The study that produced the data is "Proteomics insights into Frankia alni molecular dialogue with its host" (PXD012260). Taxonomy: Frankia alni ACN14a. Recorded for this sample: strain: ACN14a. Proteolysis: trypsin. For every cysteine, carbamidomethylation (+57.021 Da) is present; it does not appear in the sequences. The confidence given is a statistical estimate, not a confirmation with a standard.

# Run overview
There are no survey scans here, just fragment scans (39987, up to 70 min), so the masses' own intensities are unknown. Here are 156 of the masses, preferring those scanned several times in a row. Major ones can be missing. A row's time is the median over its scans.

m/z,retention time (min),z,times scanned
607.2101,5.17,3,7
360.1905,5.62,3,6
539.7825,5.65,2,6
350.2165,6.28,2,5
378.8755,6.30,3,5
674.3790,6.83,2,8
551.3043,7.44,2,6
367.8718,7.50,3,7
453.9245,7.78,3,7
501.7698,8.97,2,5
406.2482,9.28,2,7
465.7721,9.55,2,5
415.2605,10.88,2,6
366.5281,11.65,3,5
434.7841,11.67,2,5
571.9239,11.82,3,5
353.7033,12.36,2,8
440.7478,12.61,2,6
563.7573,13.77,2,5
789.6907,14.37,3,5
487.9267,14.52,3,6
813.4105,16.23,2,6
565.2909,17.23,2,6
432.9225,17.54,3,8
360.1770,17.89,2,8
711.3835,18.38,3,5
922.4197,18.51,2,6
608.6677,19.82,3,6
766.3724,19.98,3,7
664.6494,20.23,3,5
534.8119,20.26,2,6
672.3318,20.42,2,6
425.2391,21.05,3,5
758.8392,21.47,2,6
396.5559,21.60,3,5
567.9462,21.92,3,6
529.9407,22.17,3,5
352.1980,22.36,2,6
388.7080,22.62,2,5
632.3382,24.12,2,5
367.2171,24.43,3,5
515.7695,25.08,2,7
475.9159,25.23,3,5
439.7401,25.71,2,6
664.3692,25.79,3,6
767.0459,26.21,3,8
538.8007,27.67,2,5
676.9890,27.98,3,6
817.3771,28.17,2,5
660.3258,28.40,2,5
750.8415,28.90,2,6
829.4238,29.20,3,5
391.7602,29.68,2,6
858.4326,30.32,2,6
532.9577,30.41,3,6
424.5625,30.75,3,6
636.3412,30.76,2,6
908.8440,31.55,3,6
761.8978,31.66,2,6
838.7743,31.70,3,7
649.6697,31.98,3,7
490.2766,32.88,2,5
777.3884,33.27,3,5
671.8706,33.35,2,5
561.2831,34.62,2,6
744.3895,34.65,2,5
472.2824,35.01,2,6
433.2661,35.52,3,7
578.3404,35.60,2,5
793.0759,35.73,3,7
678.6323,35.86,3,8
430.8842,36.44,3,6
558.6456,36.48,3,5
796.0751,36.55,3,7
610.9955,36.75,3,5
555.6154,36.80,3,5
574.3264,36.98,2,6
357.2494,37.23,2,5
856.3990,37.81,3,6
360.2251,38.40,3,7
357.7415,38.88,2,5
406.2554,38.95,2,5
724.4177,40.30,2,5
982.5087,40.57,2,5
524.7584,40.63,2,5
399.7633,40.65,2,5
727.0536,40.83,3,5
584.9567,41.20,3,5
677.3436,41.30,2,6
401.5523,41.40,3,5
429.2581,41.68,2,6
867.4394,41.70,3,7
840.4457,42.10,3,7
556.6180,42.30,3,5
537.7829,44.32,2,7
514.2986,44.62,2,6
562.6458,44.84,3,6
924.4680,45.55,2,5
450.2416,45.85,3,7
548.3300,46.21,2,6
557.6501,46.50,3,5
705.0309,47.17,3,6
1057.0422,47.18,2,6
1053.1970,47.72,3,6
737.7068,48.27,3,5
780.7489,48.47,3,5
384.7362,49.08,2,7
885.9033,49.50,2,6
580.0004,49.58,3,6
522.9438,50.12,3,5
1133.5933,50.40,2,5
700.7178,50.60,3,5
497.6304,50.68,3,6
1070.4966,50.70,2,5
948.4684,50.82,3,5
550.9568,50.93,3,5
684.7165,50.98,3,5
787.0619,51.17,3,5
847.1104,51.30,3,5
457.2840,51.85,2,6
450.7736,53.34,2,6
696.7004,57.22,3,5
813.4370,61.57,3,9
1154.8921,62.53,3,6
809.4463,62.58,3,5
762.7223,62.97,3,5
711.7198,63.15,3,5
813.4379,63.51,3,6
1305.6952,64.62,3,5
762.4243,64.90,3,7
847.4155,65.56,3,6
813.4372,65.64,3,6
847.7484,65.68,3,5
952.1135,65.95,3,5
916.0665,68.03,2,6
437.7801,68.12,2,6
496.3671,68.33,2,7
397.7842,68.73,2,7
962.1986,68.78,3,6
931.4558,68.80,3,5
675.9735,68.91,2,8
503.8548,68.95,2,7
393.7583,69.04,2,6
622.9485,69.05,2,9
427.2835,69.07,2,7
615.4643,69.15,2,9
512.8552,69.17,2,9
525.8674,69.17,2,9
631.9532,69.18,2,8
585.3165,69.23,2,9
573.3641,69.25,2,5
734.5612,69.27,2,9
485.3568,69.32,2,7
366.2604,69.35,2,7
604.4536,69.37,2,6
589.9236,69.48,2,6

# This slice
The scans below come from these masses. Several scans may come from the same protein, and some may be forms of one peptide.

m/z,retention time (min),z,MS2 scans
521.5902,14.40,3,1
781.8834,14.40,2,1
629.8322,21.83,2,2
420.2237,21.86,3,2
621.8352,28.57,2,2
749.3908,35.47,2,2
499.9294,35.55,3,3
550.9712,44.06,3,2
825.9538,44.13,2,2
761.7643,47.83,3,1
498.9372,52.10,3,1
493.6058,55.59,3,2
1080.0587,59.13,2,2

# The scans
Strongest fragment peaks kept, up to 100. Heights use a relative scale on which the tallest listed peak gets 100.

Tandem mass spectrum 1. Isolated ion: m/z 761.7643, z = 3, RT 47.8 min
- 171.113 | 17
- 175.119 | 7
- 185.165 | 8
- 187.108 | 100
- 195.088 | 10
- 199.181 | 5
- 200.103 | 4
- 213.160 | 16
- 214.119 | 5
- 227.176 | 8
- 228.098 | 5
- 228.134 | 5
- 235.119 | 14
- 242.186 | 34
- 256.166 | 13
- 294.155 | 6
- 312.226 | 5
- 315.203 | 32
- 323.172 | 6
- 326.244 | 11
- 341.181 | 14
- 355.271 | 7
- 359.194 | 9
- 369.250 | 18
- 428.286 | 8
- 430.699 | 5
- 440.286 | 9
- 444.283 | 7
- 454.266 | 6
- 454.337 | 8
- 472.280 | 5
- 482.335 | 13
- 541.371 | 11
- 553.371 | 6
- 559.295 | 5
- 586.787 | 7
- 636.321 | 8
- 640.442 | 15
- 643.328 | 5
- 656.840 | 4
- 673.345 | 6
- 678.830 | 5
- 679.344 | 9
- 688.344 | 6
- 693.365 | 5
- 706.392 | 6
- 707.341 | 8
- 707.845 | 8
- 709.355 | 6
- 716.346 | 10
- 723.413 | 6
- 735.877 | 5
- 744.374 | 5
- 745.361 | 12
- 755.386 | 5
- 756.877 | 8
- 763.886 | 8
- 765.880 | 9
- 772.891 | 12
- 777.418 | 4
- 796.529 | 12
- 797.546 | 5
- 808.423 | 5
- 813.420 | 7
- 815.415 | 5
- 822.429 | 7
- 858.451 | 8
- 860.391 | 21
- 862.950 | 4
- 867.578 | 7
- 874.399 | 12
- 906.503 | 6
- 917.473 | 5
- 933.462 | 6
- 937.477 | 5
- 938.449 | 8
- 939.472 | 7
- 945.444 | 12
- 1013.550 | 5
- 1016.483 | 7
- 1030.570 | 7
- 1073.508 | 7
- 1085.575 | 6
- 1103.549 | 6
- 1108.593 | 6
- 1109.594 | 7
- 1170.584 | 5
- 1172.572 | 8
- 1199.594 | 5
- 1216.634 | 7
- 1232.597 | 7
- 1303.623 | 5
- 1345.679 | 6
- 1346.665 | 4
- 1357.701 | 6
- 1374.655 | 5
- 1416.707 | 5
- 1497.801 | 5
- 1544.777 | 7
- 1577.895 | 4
Likeliest peptide: IGSTIPHPVQGEEAAGVVLLKPA (confidence 99%)
Source protein: Small ribosomal subunit protein uS5 (rpsE, Q0RRQ4)
Assignments: {"171.113": "b2", "187.108": "y2", "200.103": "internal AAG", "228.134": "internal AGV", "256.166": "internal GVV", "312.226": "internal VVL", "315.203": "y3", "326.244": "internal VLL", "341.181": "b4-H2O", "355.271": "internal LLK", "359.194": "b4", "369.250": "internal GVVL", "428.286": "y4", "444.283": "a5", "454.266": "b5-H2O", "454.337": "internal VLLK", "472.280": "b5", "541.371": "y5", "640.442": "y6", "673.345": "b13 2+", "706.392": "b7", "735.877": "b15-NH3 2+", "744.374": "b15 2+", "763.886": "b16-H2O 2+", "772.891": "b16 2+", "796.529": "y8", "813.420": "b17-H2O 2+", "822.429": "b17 2+", "862.950": "b18-H2O 2+", "867.578": "y9", "906.503": "y18 2+", "1030.570": "b10", "1199.594": "b12-NH3", "1216.634": "b12", "1345.679": "b13", "1416.707": "b14", "1544.777": "b16", "1577.895": "y16"}

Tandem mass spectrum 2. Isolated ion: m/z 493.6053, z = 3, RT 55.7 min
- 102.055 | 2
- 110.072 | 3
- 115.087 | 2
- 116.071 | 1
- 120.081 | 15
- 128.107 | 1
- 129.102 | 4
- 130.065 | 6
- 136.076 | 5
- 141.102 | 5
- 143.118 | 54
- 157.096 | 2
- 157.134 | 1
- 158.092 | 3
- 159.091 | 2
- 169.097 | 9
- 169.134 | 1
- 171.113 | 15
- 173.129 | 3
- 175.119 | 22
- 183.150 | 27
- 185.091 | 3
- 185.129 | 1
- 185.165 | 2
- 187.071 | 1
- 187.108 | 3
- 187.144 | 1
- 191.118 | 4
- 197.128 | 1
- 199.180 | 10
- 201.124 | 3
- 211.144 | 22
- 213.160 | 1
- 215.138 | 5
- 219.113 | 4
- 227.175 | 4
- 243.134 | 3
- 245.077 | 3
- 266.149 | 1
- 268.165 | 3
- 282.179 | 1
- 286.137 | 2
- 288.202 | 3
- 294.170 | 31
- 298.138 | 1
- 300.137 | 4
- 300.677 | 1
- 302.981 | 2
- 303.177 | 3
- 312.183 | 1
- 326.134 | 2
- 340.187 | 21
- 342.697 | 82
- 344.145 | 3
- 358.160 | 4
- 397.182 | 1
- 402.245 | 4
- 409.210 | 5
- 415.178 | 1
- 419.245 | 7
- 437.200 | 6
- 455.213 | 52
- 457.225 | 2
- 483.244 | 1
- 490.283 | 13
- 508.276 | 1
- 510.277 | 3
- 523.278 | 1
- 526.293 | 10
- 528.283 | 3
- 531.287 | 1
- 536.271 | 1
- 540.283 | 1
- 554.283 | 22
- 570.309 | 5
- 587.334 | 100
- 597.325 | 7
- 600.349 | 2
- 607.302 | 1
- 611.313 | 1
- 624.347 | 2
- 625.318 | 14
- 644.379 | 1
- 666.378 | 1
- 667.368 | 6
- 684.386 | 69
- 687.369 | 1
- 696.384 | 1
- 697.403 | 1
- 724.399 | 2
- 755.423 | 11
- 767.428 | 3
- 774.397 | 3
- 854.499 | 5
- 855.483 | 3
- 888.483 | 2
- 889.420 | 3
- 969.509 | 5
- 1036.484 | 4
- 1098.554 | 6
Likeliest peptide: GLPLEDVAPPAMLR (confidence 99%)
Source protein: Small ribosomal subunit protein uS5 (rpsE, Q0RRQ4)
Assignments: {"102.055": "immonium E", "141.102": "internal AP-CO", "143.118": "a2", "158.092": "y1-NH3", "169.097": "internal AP", "171.113": "b2", "175.119": "y1", "183.150": "internal LP-CO", "211.144": "internal LP", "215.138": "internal LE-CO", "243.134": "internal LE", "245.077": "internal ED", "266.149": "internal APP", "268.165": "b3", "286.137": "internal DVA", "288.202": "y2", "294.170": "y5 2+", "300.137": "internal PAM", "326.134": "internal EDV-H2O", "340.187": "internal PLE", "342.697": "y6 2+", "344.145": "internal EDV", "358.160": "internal LED", "419.245": "y3", "455.213": "internal PLED", "490.283": "y4", "510.277": "internal PPAML", "554.283": "internal PLEDV", "570.309": "y5-NH3", "587.334": "y5", "597.325": "y11-H2O 2+", "607.302": "b6-H2O", "625.318": "b6", "667.368": "y6-NH3", "684.386": "y6", "755.423": "y7", "854.499": "y8", "969.509": "y9", "1098.554": "y10"}

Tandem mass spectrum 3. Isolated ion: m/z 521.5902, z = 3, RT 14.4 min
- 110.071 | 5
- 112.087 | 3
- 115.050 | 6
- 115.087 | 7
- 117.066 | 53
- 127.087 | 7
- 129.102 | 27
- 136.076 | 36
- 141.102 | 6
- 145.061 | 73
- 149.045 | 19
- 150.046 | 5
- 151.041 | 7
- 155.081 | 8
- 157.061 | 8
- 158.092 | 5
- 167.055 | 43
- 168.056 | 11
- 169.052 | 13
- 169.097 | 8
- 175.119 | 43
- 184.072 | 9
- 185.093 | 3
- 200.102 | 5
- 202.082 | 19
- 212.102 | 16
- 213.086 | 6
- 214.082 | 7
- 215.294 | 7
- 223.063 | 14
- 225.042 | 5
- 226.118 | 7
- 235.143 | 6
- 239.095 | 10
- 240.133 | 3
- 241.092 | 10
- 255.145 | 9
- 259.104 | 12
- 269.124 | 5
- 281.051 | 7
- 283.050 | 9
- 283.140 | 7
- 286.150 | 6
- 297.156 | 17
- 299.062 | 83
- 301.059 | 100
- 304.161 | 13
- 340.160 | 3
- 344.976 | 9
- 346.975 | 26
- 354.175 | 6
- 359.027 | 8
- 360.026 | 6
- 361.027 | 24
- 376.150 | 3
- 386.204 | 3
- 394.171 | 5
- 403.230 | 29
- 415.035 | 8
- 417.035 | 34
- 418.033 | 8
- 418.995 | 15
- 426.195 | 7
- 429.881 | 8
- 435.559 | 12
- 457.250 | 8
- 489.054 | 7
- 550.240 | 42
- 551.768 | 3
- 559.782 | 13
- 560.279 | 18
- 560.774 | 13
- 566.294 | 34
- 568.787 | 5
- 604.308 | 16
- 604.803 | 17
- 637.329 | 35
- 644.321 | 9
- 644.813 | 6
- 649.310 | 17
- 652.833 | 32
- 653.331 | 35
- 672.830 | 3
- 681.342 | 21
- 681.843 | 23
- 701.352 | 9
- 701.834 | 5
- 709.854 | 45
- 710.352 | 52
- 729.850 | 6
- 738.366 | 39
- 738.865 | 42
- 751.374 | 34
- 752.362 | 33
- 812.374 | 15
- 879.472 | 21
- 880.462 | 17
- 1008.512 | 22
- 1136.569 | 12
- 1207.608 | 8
Likeliest peptide: SGGGPAQEKNAYVER (confidence 99%)
Source protein: Small ribosomal subunit protein uS5 (rpsE, Q0RRQ4)
Assignments: {"112.087": "immonium R-NH3", "115.050": "internal GG", "117.066": "a2", "127.087": "internal GP-CO", "136.076": "immonium Y", "141.102": "internal PA-CO", "145.061": "b2", "155.081": "internal GP", "158.092": "y1-NH3", "169.097": "internal PA", "175.119": "y1", "184.072": "b3-H2O", "200.102": "internal AQ", "202.082": "b3", "212.102": "internal GGP", "226.118": "internal GPA", "241.092": "b4-H2O", "259.104": "b4", "269.124": "internal GGGP", "283.140": "internal GGPA", "286.150": "y2-H2O", "297.156": "internal PAQ", "304.161": "y2", "354.175": "internal GPAQ", "386.204": "y3-NH3", "403.230": "y3", "426.195": "internal PAQE", "559.782": "y9-H2O 2+", "560.279": "y9-NH3 2+", "566.294": "y4", "568.787": "y9 2+", "604.308": "y10 2+", "637.329": "y5", "644.321": "y11-NH3 2+", "652.833": "y11 2+", "653.331": "y11 2+ M+1", "672.830": "y12-NH3 2+", "681.342": "y12 2+", "681.843": "y12 2+ M+1", "709.854": "y13 2+", "710.352": "y13 2+ M+1", "729.850": "y14-NH3 2+", "738.366": "y14 2+", "738.865": "y14 2+ M+1", "751.374": "y6", "879.472": "y7", "1008.512": "y8", "1136.569": "y9", "1207.608": "y10"}

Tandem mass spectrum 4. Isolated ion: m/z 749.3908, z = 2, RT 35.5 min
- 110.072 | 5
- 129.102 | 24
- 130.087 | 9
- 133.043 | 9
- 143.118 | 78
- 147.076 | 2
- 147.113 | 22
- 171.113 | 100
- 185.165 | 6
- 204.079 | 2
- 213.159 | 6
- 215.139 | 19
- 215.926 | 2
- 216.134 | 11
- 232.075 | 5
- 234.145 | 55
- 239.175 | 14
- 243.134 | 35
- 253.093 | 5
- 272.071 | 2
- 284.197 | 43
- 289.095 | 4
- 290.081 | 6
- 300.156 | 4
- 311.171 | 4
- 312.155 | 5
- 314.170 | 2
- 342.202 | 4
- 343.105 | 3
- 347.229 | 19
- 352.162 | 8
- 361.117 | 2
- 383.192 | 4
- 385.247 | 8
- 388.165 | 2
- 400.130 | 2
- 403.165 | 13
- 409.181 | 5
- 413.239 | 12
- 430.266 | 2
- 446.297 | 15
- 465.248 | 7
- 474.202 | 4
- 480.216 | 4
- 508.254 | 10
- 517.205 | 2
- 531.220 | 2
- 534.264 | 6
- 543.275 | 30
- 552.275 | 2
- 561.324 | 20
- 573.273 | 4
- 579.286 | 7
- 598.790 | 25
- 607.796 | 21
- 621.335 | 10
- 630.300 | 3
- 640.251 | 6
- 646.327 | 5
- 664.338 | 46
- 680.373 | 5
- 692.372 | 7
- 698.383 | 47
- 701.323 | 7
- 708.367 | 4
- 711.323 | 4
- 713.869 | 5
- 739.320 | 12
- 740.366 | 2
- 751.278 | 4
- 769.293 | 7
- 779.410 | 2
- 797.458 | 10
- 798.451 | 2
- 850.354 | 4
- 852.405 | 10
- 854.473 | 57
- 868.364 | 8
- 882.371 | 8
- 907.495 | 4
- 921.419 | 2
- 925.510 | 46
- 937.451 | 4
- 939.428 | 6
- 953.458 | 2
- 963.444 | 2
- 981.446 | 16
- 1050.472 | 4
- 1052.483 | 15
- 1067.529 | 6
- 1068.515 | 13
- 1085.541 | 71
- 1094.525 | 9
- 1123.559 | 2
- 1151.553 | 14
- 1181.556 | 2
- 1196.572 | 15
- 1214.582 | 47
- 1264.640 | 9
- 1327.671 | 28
Likeliest peptide: AVLECAGVHDVLSK (confidence 99%)
Source protein: Small ribosomal subunit protein uS5 (rpsE, Q0RRQ4)
Assignments: {"110.072": "immonium H", "129.102": "y1-H2O", "130.087": "y1-NH3", "133.043": "immonium C(cam)", "143.118": "a2", "147.113": "y1", "171.113": "b2", "185.165": "internal VL-CO", "204.079": "internal CA-CO", "213.159": "internal VL", "215.139": "internal LE-CO", "216.134": "y2-H2O", "232.075": "internal CA", "234.145": "y2", "243.134": "internal LE", "253.093": "internal HD", "272.071": "internal EC-H2O", "284.197": "b3", "289.095": "internal CAG", "290.081": "internal EC", "342.202": "internal VLE", "343.105": "internal ECA-H2O", "347.229": "y3", "352.162": "internal VHD", "361.117": "internal ECA", "385.247": "a4", "388.165": "internal CAGV", "403.165": "internal LEC", "409.181": "internal GVHD", "413.239": "b4", "446.297": "y4", "465.248": "internal HDVL", "474.202": "internal LECA", "534.264": "y10-H2O 2+", "543.275": "y10 2+", "561.324": "y5", "573.273": "b5", "598.790": "y11-H2O 2+", "607.796": "y11 2+", "664.338": "y12 2+", "680.373": "y6-H2O", "698.383": "y6", "701.323": "b7", "713.869": "y13 2+", "797.458": "y7", "854.473": "y8", "907.495": "y9-H2O", "925.510": "y9", "937.451": "b9", "1052.483": "b10", "1067.529": "y10-H2O", "1068.515": "y10-NH3", "1085.541": "y10", "1123.559": "a11", "1151.553": "b11", "1196.572": "y11-H2O", "1214.582": "y11", "1264.640": "b12", "1327.671": "y12"}

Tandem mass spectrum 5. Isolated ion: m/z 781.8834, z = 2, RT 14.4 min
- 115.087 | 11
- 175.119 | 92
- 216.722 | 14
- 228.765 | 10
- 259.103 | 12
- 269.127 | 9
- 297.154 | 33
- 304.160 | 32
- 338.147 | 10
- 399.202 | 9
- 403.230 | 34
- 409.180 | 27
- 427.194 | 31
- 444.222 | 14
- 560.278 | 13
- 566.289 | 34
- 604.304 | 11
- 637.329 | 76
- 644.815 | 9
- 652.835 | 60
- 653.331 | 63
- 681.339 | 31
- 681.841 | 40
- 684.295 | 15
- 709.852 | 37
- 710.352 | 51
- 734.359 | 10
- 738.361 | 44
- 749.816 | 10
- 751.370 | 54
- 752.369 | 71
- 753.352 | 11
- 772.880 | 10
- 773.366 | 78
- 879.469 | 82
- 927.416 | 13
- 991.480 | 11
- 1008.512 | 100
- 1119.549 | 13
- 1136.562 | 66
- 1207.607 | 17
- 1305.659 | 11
Same neutral mass as scan 3, in a different charge state and at about the same time. The peaks in common include that scan's y8, y9, y10, y10 2+, y11 2+, y12 2+, y13 2+ and y14 2+.
Likeliest peptide: SGGGPAQEKNAYVER (confidence 99%)
Source protein: Small ribosomal subunit protein uS5 (rpsE, Q0RRQ4)
Assignments: {"175.119": "y1", "259.103": "b4", "297.154": "internal PAQ", "304.160": "y2", "338.147": "b5-H2O", "403.230": "y3", "409.180": "b6-H2O", "427.194": "b6", "560.278": "y9-NH3 2+", "566.289": "y4", "604.304": "y10 2+", "637.329": "y5", "652.835": "y11 2+", "653.331": "y11 2+ M+1", "681.339": "y12 2+", "681.841": "y12 2+ M+1", "684.295": "b8", "709.852": "y13 2+", "710.352": "y13 2+ M+1", "738.361": "y14 2+", "751.370": "y6", "772.880": "parent-H2O 2+", "773.366": "parent-NH3 2+", "879.469": "y7", "991.480": "y8-NH3", "1008.512": "y8", "1119.549": "y9-NH3", "1136.562": "y9", "1207.607": "y10"}

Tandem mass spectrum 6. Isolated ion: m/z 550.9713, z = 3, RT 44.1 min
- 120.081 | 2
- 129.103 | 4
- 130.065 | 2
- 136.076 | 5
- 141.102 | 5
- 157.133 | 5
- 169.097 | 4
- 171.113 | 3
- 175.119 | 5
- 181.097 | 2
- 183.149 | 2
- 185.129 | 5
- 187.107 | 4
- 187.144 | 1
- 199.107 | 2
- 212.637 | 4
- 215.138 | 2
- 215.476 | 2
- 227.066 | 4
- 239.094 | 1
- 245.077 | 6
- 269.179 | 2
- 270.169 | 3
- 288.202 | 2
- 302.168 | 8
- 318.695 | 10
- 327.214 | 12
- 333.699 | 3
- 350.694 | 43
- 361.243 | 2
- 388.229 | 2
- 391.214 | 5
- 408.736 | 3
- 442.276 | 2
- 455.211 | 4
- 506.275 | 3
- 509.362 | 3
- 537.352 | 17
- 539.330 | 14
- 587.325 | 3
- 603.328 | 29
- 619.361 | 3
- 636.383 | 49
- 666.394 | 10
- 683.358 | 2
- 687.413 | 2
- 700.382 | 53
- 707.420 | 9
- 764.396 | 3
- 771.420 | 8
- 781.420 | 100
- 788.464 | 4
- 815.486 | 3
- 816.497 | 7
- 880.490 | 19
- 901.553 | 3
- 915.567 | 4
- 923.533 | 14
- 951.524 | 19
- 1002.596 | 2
Likeliest peptide: RGLPLEDVAPPAM[Oxidation]LR (confidence 99%)
Source protein: Small ribosomal subunit protein uS5 (rpsE, Q0RRQ4)
Assignments: {"141.102": "internal AP-CO", "169.097": "internal AP", "171.113": "internal GL", "175.119": "y1", "212.637": "b4 2+", "227.066": "internal ED-H2O", "245.077": "internal ED", "269.179": "b5 2+", "270.169": "y5-CH4SO 2+", "288.202": "y2", "302.168": "y5 2+", "318.695": "y6-CH4SO 2+", "327.214": "b3", "333.699": "b6 2+", "350.694": "y6 2+", "391.214": "b7 2+", "442.276": "y4-CH4SO", "455.211": "internal PLED", "506.275": "y4", "537.352": "b5", "539.330": "y5-CH4SO", "603.328": "y5", "636.383": "y6-CH4SO", "666.394": "b6", "683.358": "y6-NH3", "700.382": "y6", "707.420": "y7-CH4SO", "764.396": "b7-NH3", "771.420": "y7", "781.420": "b7", "880.490": "b8", "923.533": "a9", "951.524": "b9"}

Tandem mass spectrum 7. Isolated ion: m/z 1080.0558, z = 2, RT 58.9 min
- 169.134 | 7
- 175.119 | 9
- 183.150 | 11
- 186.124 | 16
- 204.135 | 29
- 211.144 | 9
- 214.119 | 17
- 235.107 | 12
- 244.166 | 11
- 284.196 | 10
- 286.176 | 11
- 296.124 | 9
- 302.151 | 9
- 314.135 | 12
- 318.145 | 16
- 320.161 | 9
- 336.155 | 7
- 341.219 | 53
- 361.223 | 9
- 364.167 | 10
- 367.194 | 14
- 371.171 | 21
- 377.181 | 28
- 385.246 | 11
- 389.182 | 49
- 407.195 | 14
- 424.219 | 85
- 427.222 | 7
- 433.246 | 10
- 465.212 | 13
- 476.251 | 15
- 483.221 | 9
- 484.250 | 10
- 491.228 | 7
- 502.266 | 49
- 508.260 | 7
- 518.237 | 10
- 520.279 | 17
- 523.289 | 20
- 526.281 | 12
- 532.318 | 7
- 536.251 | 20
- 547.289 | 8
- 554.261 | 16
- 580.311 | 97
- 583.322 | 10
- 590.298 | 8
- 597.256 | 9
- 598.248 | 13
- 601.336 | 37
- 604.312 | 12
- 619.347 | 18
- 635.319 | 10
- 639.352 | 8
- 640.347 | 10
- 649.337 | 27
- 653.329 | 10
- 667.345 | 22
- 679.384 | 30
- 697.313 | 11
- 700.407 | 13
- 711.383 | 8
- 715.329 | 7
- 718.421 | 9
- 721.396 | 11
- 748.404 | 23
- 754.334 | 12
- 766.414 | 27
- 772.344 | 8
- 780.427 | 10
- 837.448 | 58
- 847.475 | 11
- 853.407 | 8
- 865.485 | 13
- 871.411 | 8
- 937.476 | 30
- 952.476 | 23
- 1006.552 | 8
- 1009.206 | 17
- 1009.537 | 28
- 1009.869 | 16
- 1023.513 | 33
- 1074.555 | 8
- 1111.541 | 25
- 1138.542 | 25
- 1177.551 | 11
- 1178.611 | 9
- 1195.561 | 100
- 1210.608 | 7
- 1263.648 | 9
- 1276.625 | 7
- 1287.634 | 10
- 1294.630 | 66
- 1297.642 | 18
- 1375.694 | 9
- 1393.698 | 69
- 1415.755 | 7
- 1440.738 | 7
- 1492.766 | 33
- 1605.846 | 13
Likeliest peptide: FSFTALVVVGDADGTVGVGYGK (confidence 99%)
Source protein: Small ribosomal subunit protein uS5 (rpsE, Q0RRQ4)
Assignments: {"186.124": "y2-H2O", "204.135": "y2", "214.119": "internal GVG", "235.107": "b2", "284.196": "internal ALV", "286.176": "internal TAL", "302.151": "internal FTA-H2O", "318.145": "internal SFT-H2O", "320.161": "internal FTA", "336.155": "internal SFT", "364.167": "b3-H2O", "367.194": "y3", "377.181": "internal GVGY", "385.246": "internal TALV", "407.195": "y4-NH3", "424.219": "y4", "433.246": "internal FTAL", "465.212": "b4-H2O", "483.221": "b4", "523.289": "y5", "536.251": "b5-H2O", "554.261": "b5", "580.311": "y6", "639.352": "a6", "649.337": "b6-H2O", "667.345": "b6", "679.384": "y7", "748.404": "b7-H2O", "766.414": "b7", "780.427": "y8", "837.448": "y9", "847.475": "b8-H2O", "865.485": "b8", "952.476": "y10", "1023.513": "y11", "1138.542": "y12", "1177.551": "y13-H2O", "1195.561": "y13", "1276.625": "y14-H2O", "1294.630": "y14", "1375.694": "y15-H2O", "1393.698": "y15", "1492.766": "y16", "1605.846": "y17"}

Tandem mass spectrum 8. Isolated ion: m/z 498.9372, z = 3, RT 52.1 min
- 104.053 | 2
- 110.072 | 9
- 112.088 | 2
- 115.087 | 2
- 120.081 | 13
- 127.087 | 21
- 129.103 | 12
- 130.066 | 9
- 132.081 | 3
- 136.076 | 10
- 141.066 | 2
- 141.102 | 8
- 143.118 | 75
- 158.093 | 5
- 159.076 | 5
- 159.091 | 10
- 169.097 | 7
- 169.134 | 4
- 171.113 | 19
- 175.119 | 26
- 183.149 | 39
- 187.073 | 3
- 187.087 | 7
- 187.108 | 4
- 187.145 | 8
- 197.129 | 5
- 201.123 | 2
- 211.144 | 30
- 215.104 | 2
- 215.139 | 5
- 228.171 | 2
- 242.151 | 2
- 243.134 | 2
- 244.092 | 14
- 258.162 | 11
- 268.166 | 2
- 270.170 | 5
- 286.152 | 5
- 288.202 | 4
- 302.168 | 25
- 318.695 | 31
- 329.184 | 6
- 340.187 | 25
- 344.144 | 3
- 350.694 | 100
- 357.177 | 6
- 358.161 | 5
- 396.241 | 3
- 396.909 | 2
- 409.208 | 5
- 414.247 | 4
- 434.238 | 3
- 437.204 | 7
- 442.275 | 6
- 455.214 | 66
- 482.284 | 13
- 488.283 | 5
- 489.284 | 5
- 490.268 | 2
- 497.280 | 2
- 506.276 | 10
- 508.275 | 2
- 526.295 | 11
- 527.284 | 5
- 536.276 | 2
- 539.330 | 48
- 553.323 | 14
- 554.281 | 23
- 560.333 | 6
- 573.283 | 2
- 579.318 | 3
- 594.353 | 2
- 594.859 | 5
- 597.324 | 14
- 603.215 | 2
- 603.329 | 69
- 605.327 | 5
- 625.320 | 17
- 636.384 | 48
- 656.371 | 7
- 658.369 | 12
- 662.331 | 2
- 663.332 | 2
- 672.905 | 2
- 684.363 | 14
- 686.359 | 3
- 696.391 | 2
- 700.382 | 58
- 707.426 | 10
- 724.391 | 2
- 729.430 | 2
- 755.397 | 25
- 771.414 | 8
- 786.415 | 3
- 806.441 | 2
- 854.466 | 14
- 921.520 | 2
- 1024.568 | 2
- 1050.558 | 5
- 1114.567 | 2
Against scan 2, this peptide measures about 16.00 Da heavier. Shared peaks include scan 2's b2, b3, b6, y1 and y2. Moved by the same mass, divided by the ion's charge: scan 2's y4 to 506.276, y5 to 603.329, y5 2+ to 302.168, y6 to 700.382, y6 2+ to 350.694.
Likeliest peptide: GLPLEDVAPPAM[Oxidation]LR (confidence 99%)
Source protein: Small ribosomal subunit protein uS5 (rpsE, Q0RRQ4)
Assignments: {"104.053": "immonium M", "112.088": "immonium R-NH3", "143.118": "a2", "158.093": "y1-NH3", "171.113": "b2", "175.119": "y1", "268.166": "b3", "270.170": "y5-CH4SO 2+", "288.202": "y2", "302.168": "y5 2+", "318.695": "y6-CH4SO 2+", "340.187": "internal PLE", "344.144": "internal EDV", "350.694": "y6 2+", "358.161": "internal LED", "442.275": "y4-CH4SO", "455.214": "internal PLED", "506.276": "y4", "539.330": "y5-CH4SO", "554.281": "internal PLEDV", "597.324": "a6", "603.329": "y5", "625.320": "b6", "636.384": "y6-CH4SO", "696.391": "a7", "700.382": "y6", "724.391": "b7", "771.414": "y7", "921.520": "y9-CH4SO", "1050.558": "y10-CH4SO"}
Likely interfering peptide: VWDAGLVAMAGIHR (3+, m/z 499.27): y4 482.284, y5 553.323, y6 684.363, y7 755.397, y8 854.466, y10 1024.568

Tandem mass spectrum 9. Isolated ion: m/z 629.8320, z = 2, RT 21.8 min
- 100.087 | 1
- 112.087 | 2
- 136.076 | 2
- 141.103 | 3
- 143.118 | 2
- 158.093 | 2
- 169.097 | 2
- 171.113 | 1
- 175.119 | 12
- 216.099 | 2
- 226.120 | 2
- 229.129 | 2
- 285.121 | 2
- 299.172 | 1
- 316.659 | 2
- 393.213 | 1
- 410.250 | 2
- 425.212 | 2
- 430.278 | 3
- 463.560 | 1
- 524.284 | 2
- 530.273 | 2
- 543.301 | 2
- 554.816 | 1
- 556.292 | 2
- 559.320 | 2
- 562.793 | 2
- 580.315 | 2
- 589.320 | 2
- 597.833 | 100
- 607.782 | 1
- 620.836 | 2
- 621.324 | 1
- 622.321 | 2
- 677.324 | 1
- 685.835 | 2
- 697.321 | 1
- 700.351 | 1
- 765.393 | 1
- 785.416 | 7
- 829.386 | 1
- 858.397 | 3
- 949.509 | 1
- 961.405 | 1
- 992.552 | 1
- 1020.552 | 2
Likeliest peptide: GLM[Oxidation]RPEEIAAR (confidence 99%)
Source protein: Small ribosomal subunit protein uS5 (rpsE, Q0RRQ4)
Assignments: {"112.087": "immonium R-NH3", "143.118": "a2", "158.093": "y1-NH3", "171.113": "b2", "175.119": "y1", "229.129": "y2-NH3", "393.213": "y7 2+", "410.250": "b4-CH4SO", "430.278": "y4", "559.320": "y5", "597.833": "parent-CH4SO 2+", "621.324": "parent-NH3 2+", "700.351": "b6", "765.393": "b7-CH4SO", "785.416": "y7", "829.386": "b7", "949.509": "b9-CH4SO", "1020.552": "b10-CH4SO"}

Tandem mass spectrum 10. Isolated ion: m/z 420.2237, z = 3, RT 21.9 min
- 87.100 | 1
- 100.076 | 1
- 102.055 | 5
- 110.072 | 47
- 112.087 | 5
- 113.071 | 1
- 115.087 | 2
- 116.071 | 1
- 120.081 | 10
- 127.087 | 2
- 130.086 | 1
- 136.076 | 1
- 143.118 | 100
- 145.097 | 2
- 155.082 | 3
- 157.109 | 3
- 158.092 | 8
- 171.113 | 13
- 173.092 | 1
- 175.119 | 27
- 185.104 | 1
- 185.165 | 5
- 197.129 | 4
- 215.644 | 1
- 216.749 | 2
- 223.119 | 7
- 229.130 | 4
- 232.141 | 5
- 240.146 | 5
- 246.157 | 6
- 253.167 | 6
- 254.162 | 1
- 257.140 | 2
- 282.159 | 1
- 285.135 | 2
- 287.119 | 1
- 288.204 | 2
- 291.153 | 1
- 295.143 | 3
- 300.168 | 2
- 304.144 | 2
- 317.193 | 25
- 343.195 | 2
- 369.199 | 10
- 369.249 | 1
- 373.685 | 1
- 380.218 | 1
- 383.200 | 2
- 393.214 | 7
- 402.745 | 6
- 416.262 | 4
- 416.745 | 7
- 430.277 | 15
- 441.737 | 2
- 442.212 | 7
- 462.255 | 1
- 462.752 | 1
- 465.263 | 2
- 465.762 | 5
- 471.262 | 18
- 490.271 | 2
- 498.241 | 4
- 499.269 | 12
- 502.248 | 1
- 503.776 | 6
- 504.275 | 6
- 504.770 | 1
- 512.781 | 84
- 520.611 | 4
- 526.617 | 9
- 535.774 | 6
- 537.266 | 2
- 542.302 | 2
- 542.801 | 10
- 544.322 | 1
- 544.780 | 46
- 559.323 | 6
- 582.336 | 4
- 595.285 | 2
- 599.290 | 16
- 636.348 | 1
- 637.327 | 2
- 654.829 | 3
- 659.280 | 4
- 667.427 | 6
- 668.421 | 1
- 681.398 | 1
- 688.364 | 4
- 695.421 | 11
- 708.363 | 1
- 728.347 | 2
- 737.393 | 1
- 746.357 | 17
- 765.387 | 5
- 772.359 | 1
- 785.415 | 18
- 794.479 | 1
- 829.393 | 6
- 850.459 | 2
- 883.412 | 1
Same neutral mass as scan 9, at another charge and at about the same time. The peaks in common include scan 9's b2, b7, y1, y4, y5, y7 and y7 2+.
Likeliest peptide: GLM[Oxidation]RPEEIAAR (confidence 99%)
Source protein: Small ribosomal subunit protein uS5 (rpsE, Q0RRQ4)
Assignments: {"102.055": "immonium E", "112.087": "immonium R-NH3", "143.118": "a2", "157.109": "y1-H2O", "158.092": "y1-NH3", "171.113": "b2", "175.119": "y1", "215.644": "y4 2+", "229.130": "y2-NH3", "246.157": "y2", "254.162": "internal RP", "300.168": "y3-NH3", "304.144": "internal M[Oxidation]R", "317.193": "y3", "393.214": "y7 2+", "430.277": "y4", "462.255": "y8-H2O 2+", "462.752": "y8-NH3 2+", "471.262": "y8 2+", "512.781": "y9-CH4SO 2+", "535.774": "y9-H2O 2+", "544.780": "y9 2+", "559.323": "y5", "636.348": "b6-CH4SO", "688.364": "y6", "765.387": "b7-CH4SO", "785.415": "y7", "829.393": "b7"}

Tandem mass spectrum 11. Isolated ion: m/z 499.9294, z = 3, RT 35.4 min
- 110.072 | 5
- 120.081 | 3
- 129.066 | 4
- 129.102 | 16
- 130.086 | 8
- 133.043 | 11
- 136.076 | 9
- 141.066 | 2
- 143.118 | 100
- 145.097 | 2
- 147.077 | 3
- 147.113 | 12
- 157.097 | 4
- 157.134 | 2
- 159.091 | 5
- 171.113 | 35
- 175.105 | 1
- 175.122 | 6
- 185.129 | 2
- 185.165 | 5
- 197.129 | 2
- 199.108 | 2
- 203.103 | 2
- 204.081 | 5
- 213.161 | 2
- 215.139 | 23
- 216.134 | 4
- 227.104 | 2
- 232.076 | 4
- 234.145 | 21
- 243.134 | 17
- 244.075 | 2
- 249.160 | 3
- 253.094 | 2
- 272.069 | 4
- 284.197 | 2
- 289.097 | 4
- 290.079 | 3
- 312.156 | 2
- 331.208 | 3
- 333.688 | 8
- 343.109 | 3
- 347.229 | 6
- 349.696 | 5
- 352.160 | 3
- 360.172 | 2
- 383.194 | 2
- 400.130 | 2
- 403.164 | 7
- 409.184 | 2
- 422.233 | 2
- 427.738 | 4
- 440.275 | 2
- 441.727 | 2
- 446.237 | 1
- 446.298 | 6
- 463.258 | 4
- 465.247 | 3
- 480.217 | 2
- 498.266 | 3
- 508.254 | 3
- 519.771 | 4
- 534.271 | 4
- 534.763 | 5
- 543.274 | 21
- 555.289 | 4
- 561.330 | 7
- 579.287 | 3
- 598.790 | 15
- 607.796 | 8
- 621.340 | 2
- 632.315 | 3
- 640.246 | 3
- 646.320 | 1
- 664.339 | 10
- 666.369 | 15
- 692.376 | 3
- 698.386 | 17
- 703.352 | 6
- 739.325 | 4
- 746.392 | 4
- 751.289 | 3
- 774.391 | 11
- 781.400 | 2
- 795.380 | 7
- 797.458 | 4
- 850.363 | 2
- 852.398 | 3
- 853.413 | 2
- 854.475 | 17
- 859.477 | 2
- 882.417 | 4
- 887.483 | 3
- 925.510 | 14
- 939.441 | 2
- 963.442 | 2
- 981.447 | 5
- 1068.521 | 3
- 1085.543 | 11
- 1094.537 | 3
Same neutral mass as scan 4, in a different charge state and at about the same time. Shared peaks include that scan's y6, y7, y8, y9, y10, y10 2+, y11 2+ and y12 2+.
Likeliest peptide: AVLECAGVHDVLSK (confidence 99%)
Source protein: Small ribosomal subunit protein uS5 (rpsE, Q0RRQ4)
Assignments: {"110.072": "immonium H", "129.066": "internal AG", "129.102": "y1-H2O", "130.086": "y1-NH3", "133.043": "immonium C(cam)", "143.118": "a2", "147.113": "y1", "157.097": "internal GV", "171.113": "b2", "185.165": "internal VL-CO", "204.081": "internal CA-CO", "213.161": "internal VL", "215.139": "y4-NH3 2+", "216.134": "y2-H2O", "232.076": "internal CA", "234.145": "y2", "243.134": "internal LE", "253.094": "internal HD", "272.069": "internal EC-H2O", "284.197": "b3", "289.097": "internal CAG", "290.079": "internal EC", "347.229": "y3", "349.696": "y6 2+", "352.160": "internal VHD", "403.164": "internal LEC", "409.184": "internal GVHD", "427.738": "y8 2+", "446.298": "y4", "463.258": "y9 2+", "465.247": "internal HDVL", "534.271": "y10-H2O 2+", "534.763": "y10-NH3 2+", "543.274": "y10 2+", "561.330": "y5", "598.790": "y11-H2O 2+", "607.796": "y11 2+", "664.339": "y12 2+", "698.386": "y6", "797.458": "y7", "854.475": "y8", "925.510": "y9", "1068.521": "y10-NH3", "1085.543": "y10"}

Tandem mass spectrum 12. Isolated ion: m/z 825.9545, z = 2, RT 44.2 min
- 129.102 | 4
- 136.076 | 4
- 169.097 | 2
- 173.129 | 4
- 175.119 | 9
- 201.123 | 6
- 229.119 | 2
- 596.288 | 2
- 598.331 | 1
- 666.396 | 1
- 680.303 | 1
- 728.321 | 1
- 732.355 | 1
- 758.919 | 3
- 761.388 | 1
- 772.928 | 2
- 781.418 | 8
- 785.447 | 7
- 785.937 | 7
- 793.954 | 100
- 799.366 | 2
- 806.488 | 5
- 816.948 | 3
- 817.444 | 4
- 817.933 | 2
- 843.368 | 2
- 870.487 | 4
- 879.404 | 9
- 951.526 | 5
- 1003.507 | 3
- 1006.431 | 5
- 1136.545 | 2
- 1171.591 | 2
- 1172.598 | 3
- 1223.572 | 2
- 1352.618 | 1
Same neutral mass as scan 6, in a different charge state and at about the same time. The peaks in common include scan 6's b6, b7, b9 and y1.
Likeliest peptide: RGLPLEDVAPPAM[Oxidation]LR (confidence 90%)
Source protein: Small ribosomal subunit protein uS5 (rpsE, Q0RRQ4)
Assignments: {"175.119": "y1", "666.396": "b6", "781.418": "b7", "793.954": "parent-CH4SO 2+", "806.488": "y8-CH4SO", "816.948": "parent-H2O 2+", "817.444": "parent-NH3 2+", "870.487": "y8", "951.526": "b9"}

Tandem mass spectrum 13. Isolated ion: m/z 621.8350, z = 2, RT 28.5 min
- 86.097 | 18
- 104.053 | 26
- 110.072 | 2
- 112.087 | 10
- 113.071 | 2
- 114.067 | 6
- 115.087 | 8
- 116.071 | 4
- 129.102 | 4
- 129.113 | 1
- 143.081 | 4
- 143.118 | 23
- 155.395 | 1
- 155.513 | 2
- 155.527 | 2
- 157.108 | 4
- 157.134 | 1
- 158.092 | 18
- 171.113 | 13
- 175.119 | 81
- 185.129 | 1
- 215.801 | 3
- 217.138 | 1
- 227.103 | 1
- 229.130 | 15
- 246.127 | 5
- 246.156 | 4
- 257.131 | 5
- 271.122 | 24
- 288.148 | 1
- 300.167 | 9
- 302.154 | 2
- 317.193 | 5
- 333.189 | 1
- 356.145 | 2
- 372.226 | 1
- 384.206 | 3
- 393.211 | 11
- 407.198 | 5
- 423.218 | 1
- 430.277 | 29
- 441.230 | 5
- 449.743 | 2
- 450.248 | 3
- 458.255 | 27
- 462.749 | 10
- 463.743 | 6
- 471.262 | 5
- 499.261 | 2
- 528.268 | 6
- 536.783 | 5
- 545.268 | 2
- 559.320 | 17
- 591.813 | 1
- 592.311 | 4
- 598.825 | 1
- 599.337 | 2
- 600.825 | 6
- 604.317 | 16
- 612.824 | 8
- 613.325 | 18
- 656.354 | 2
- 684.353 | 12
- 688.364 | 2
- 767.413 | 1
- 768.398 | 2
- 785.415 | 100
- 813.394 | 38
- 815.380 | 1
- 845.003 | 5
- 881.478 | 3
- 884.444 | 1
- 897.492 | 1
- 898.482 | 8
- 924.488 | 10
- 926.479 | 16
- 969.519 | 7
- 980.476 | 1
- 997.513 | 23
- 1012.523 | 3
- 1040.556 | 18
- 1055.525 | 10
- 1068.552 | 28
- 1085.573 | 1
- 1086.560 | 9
Against scan 10, this peptide measures about 15.99 Da lighter. Shared peaks include that scan's y2, y3, y4, y5, y6, y7, y7 2+ and y8 2+. Moved by the same mass, divided by the ion's charge: scan 10's b7 to 813.394, y9 2+ to 536.783.
Likeliest peptide: GLMRPEEIAAR (confidence 99%)
Source protein: Small ribosomal subunit protein uS5 (rpsE, Q0RRQ4)
Assignments: {"86.097": "immonium L/I", "104.053": "immonium M", "112.087": "immonium R-NH3", "115.087": "internal AA-CO", "129.113": "immonium R", "143.081": "internal AA", "143.118": "a2", "157.108": "y1-H2O", "157.134": "internal IA-CO", "158.092": "y1-NH3", "171.113": "b2", "175.119": "y1", "185.129": "internal IA", "227.103": "internal PE", "229.130": "y2-NH3", "246.156": "y2", "288.148": "internal MR", "300.167": "y3-NH3", "302.154": "b3", "317.193": "y3", "356.145": "internal PEE", "384.206": "y7-H2O 2+", "393.211": "y7 2+", "407.198": "b7 2+", "430.277": "y4", "441.230": "b4-NH3", "458.255": "b4", "462.749": "y8-NH3 2+", "463.743": "b8 2+", "471.262": "y8 2+", "499.261": "b9 2+", "528.268": "y9-NH3 2+", "536.783": "y9 2+", "559.320": "y5", "613.325": "parent-NH3 2+", "656.354": "a6", "684.353": "b6", "688.364": "y6", "767.413": "y7-H2O", "785.415": "y7", "813.394": "b7", "898.482": "a8", "924.488": "y8-NH3", "926.479": "b8", "969.519": "a9", "997.513": "b9", "1040.556": "a10", "1055.525": "y9-NH3", "1068.552": "b10"}

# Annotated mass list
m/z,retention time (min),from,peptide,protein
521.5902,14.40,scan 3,SGGGPAQEKNAYVER,rpsE
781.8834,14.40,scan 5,SGGGPAQEKNAYVER,rpsE
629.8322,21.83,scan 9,GLM[Oxidation]RPEEIAAR,rpsE
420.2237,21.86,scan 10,GLM[Oxidation]RPEEIAAR,rpsE
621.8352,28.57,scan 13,GLMRPEEIAAR,rpsE
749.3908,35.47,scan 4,AVLECAGVHDVLSK,rpsE
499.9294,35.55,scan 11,AVLECAGVHDVLSK,rpsE
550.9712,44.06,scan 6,RGLPLEDVAPPAM[Oxidation]LR,rpsE
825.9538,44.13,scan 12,RGLPLEDVAPPAM[Oxidation]LR,rpsE
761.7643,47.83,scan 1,IGSTIPHPVQGEEAAGVVLLKPA,rpsE
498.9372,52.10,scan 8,GLPLEDVAPPAM[Oxidation]LR,rpsE
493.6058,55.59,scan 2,GLPLEDVAPPAMLR,rpsE
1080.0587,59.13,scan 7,FSFTALVVVGDADGTVGVGYGK,rpsE

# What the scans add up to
- Scans 1, 2, 3, 4, 5, 6, 7, 8, 9, 10, 11, 12 and 13: 7 peptides of Small ribosomal subunit protein uS5 (rpsE, Q0RRQ4). These scans cover residues 23-37, 54-75, 100-122, 136-149 and 169-194 of its 202 residues.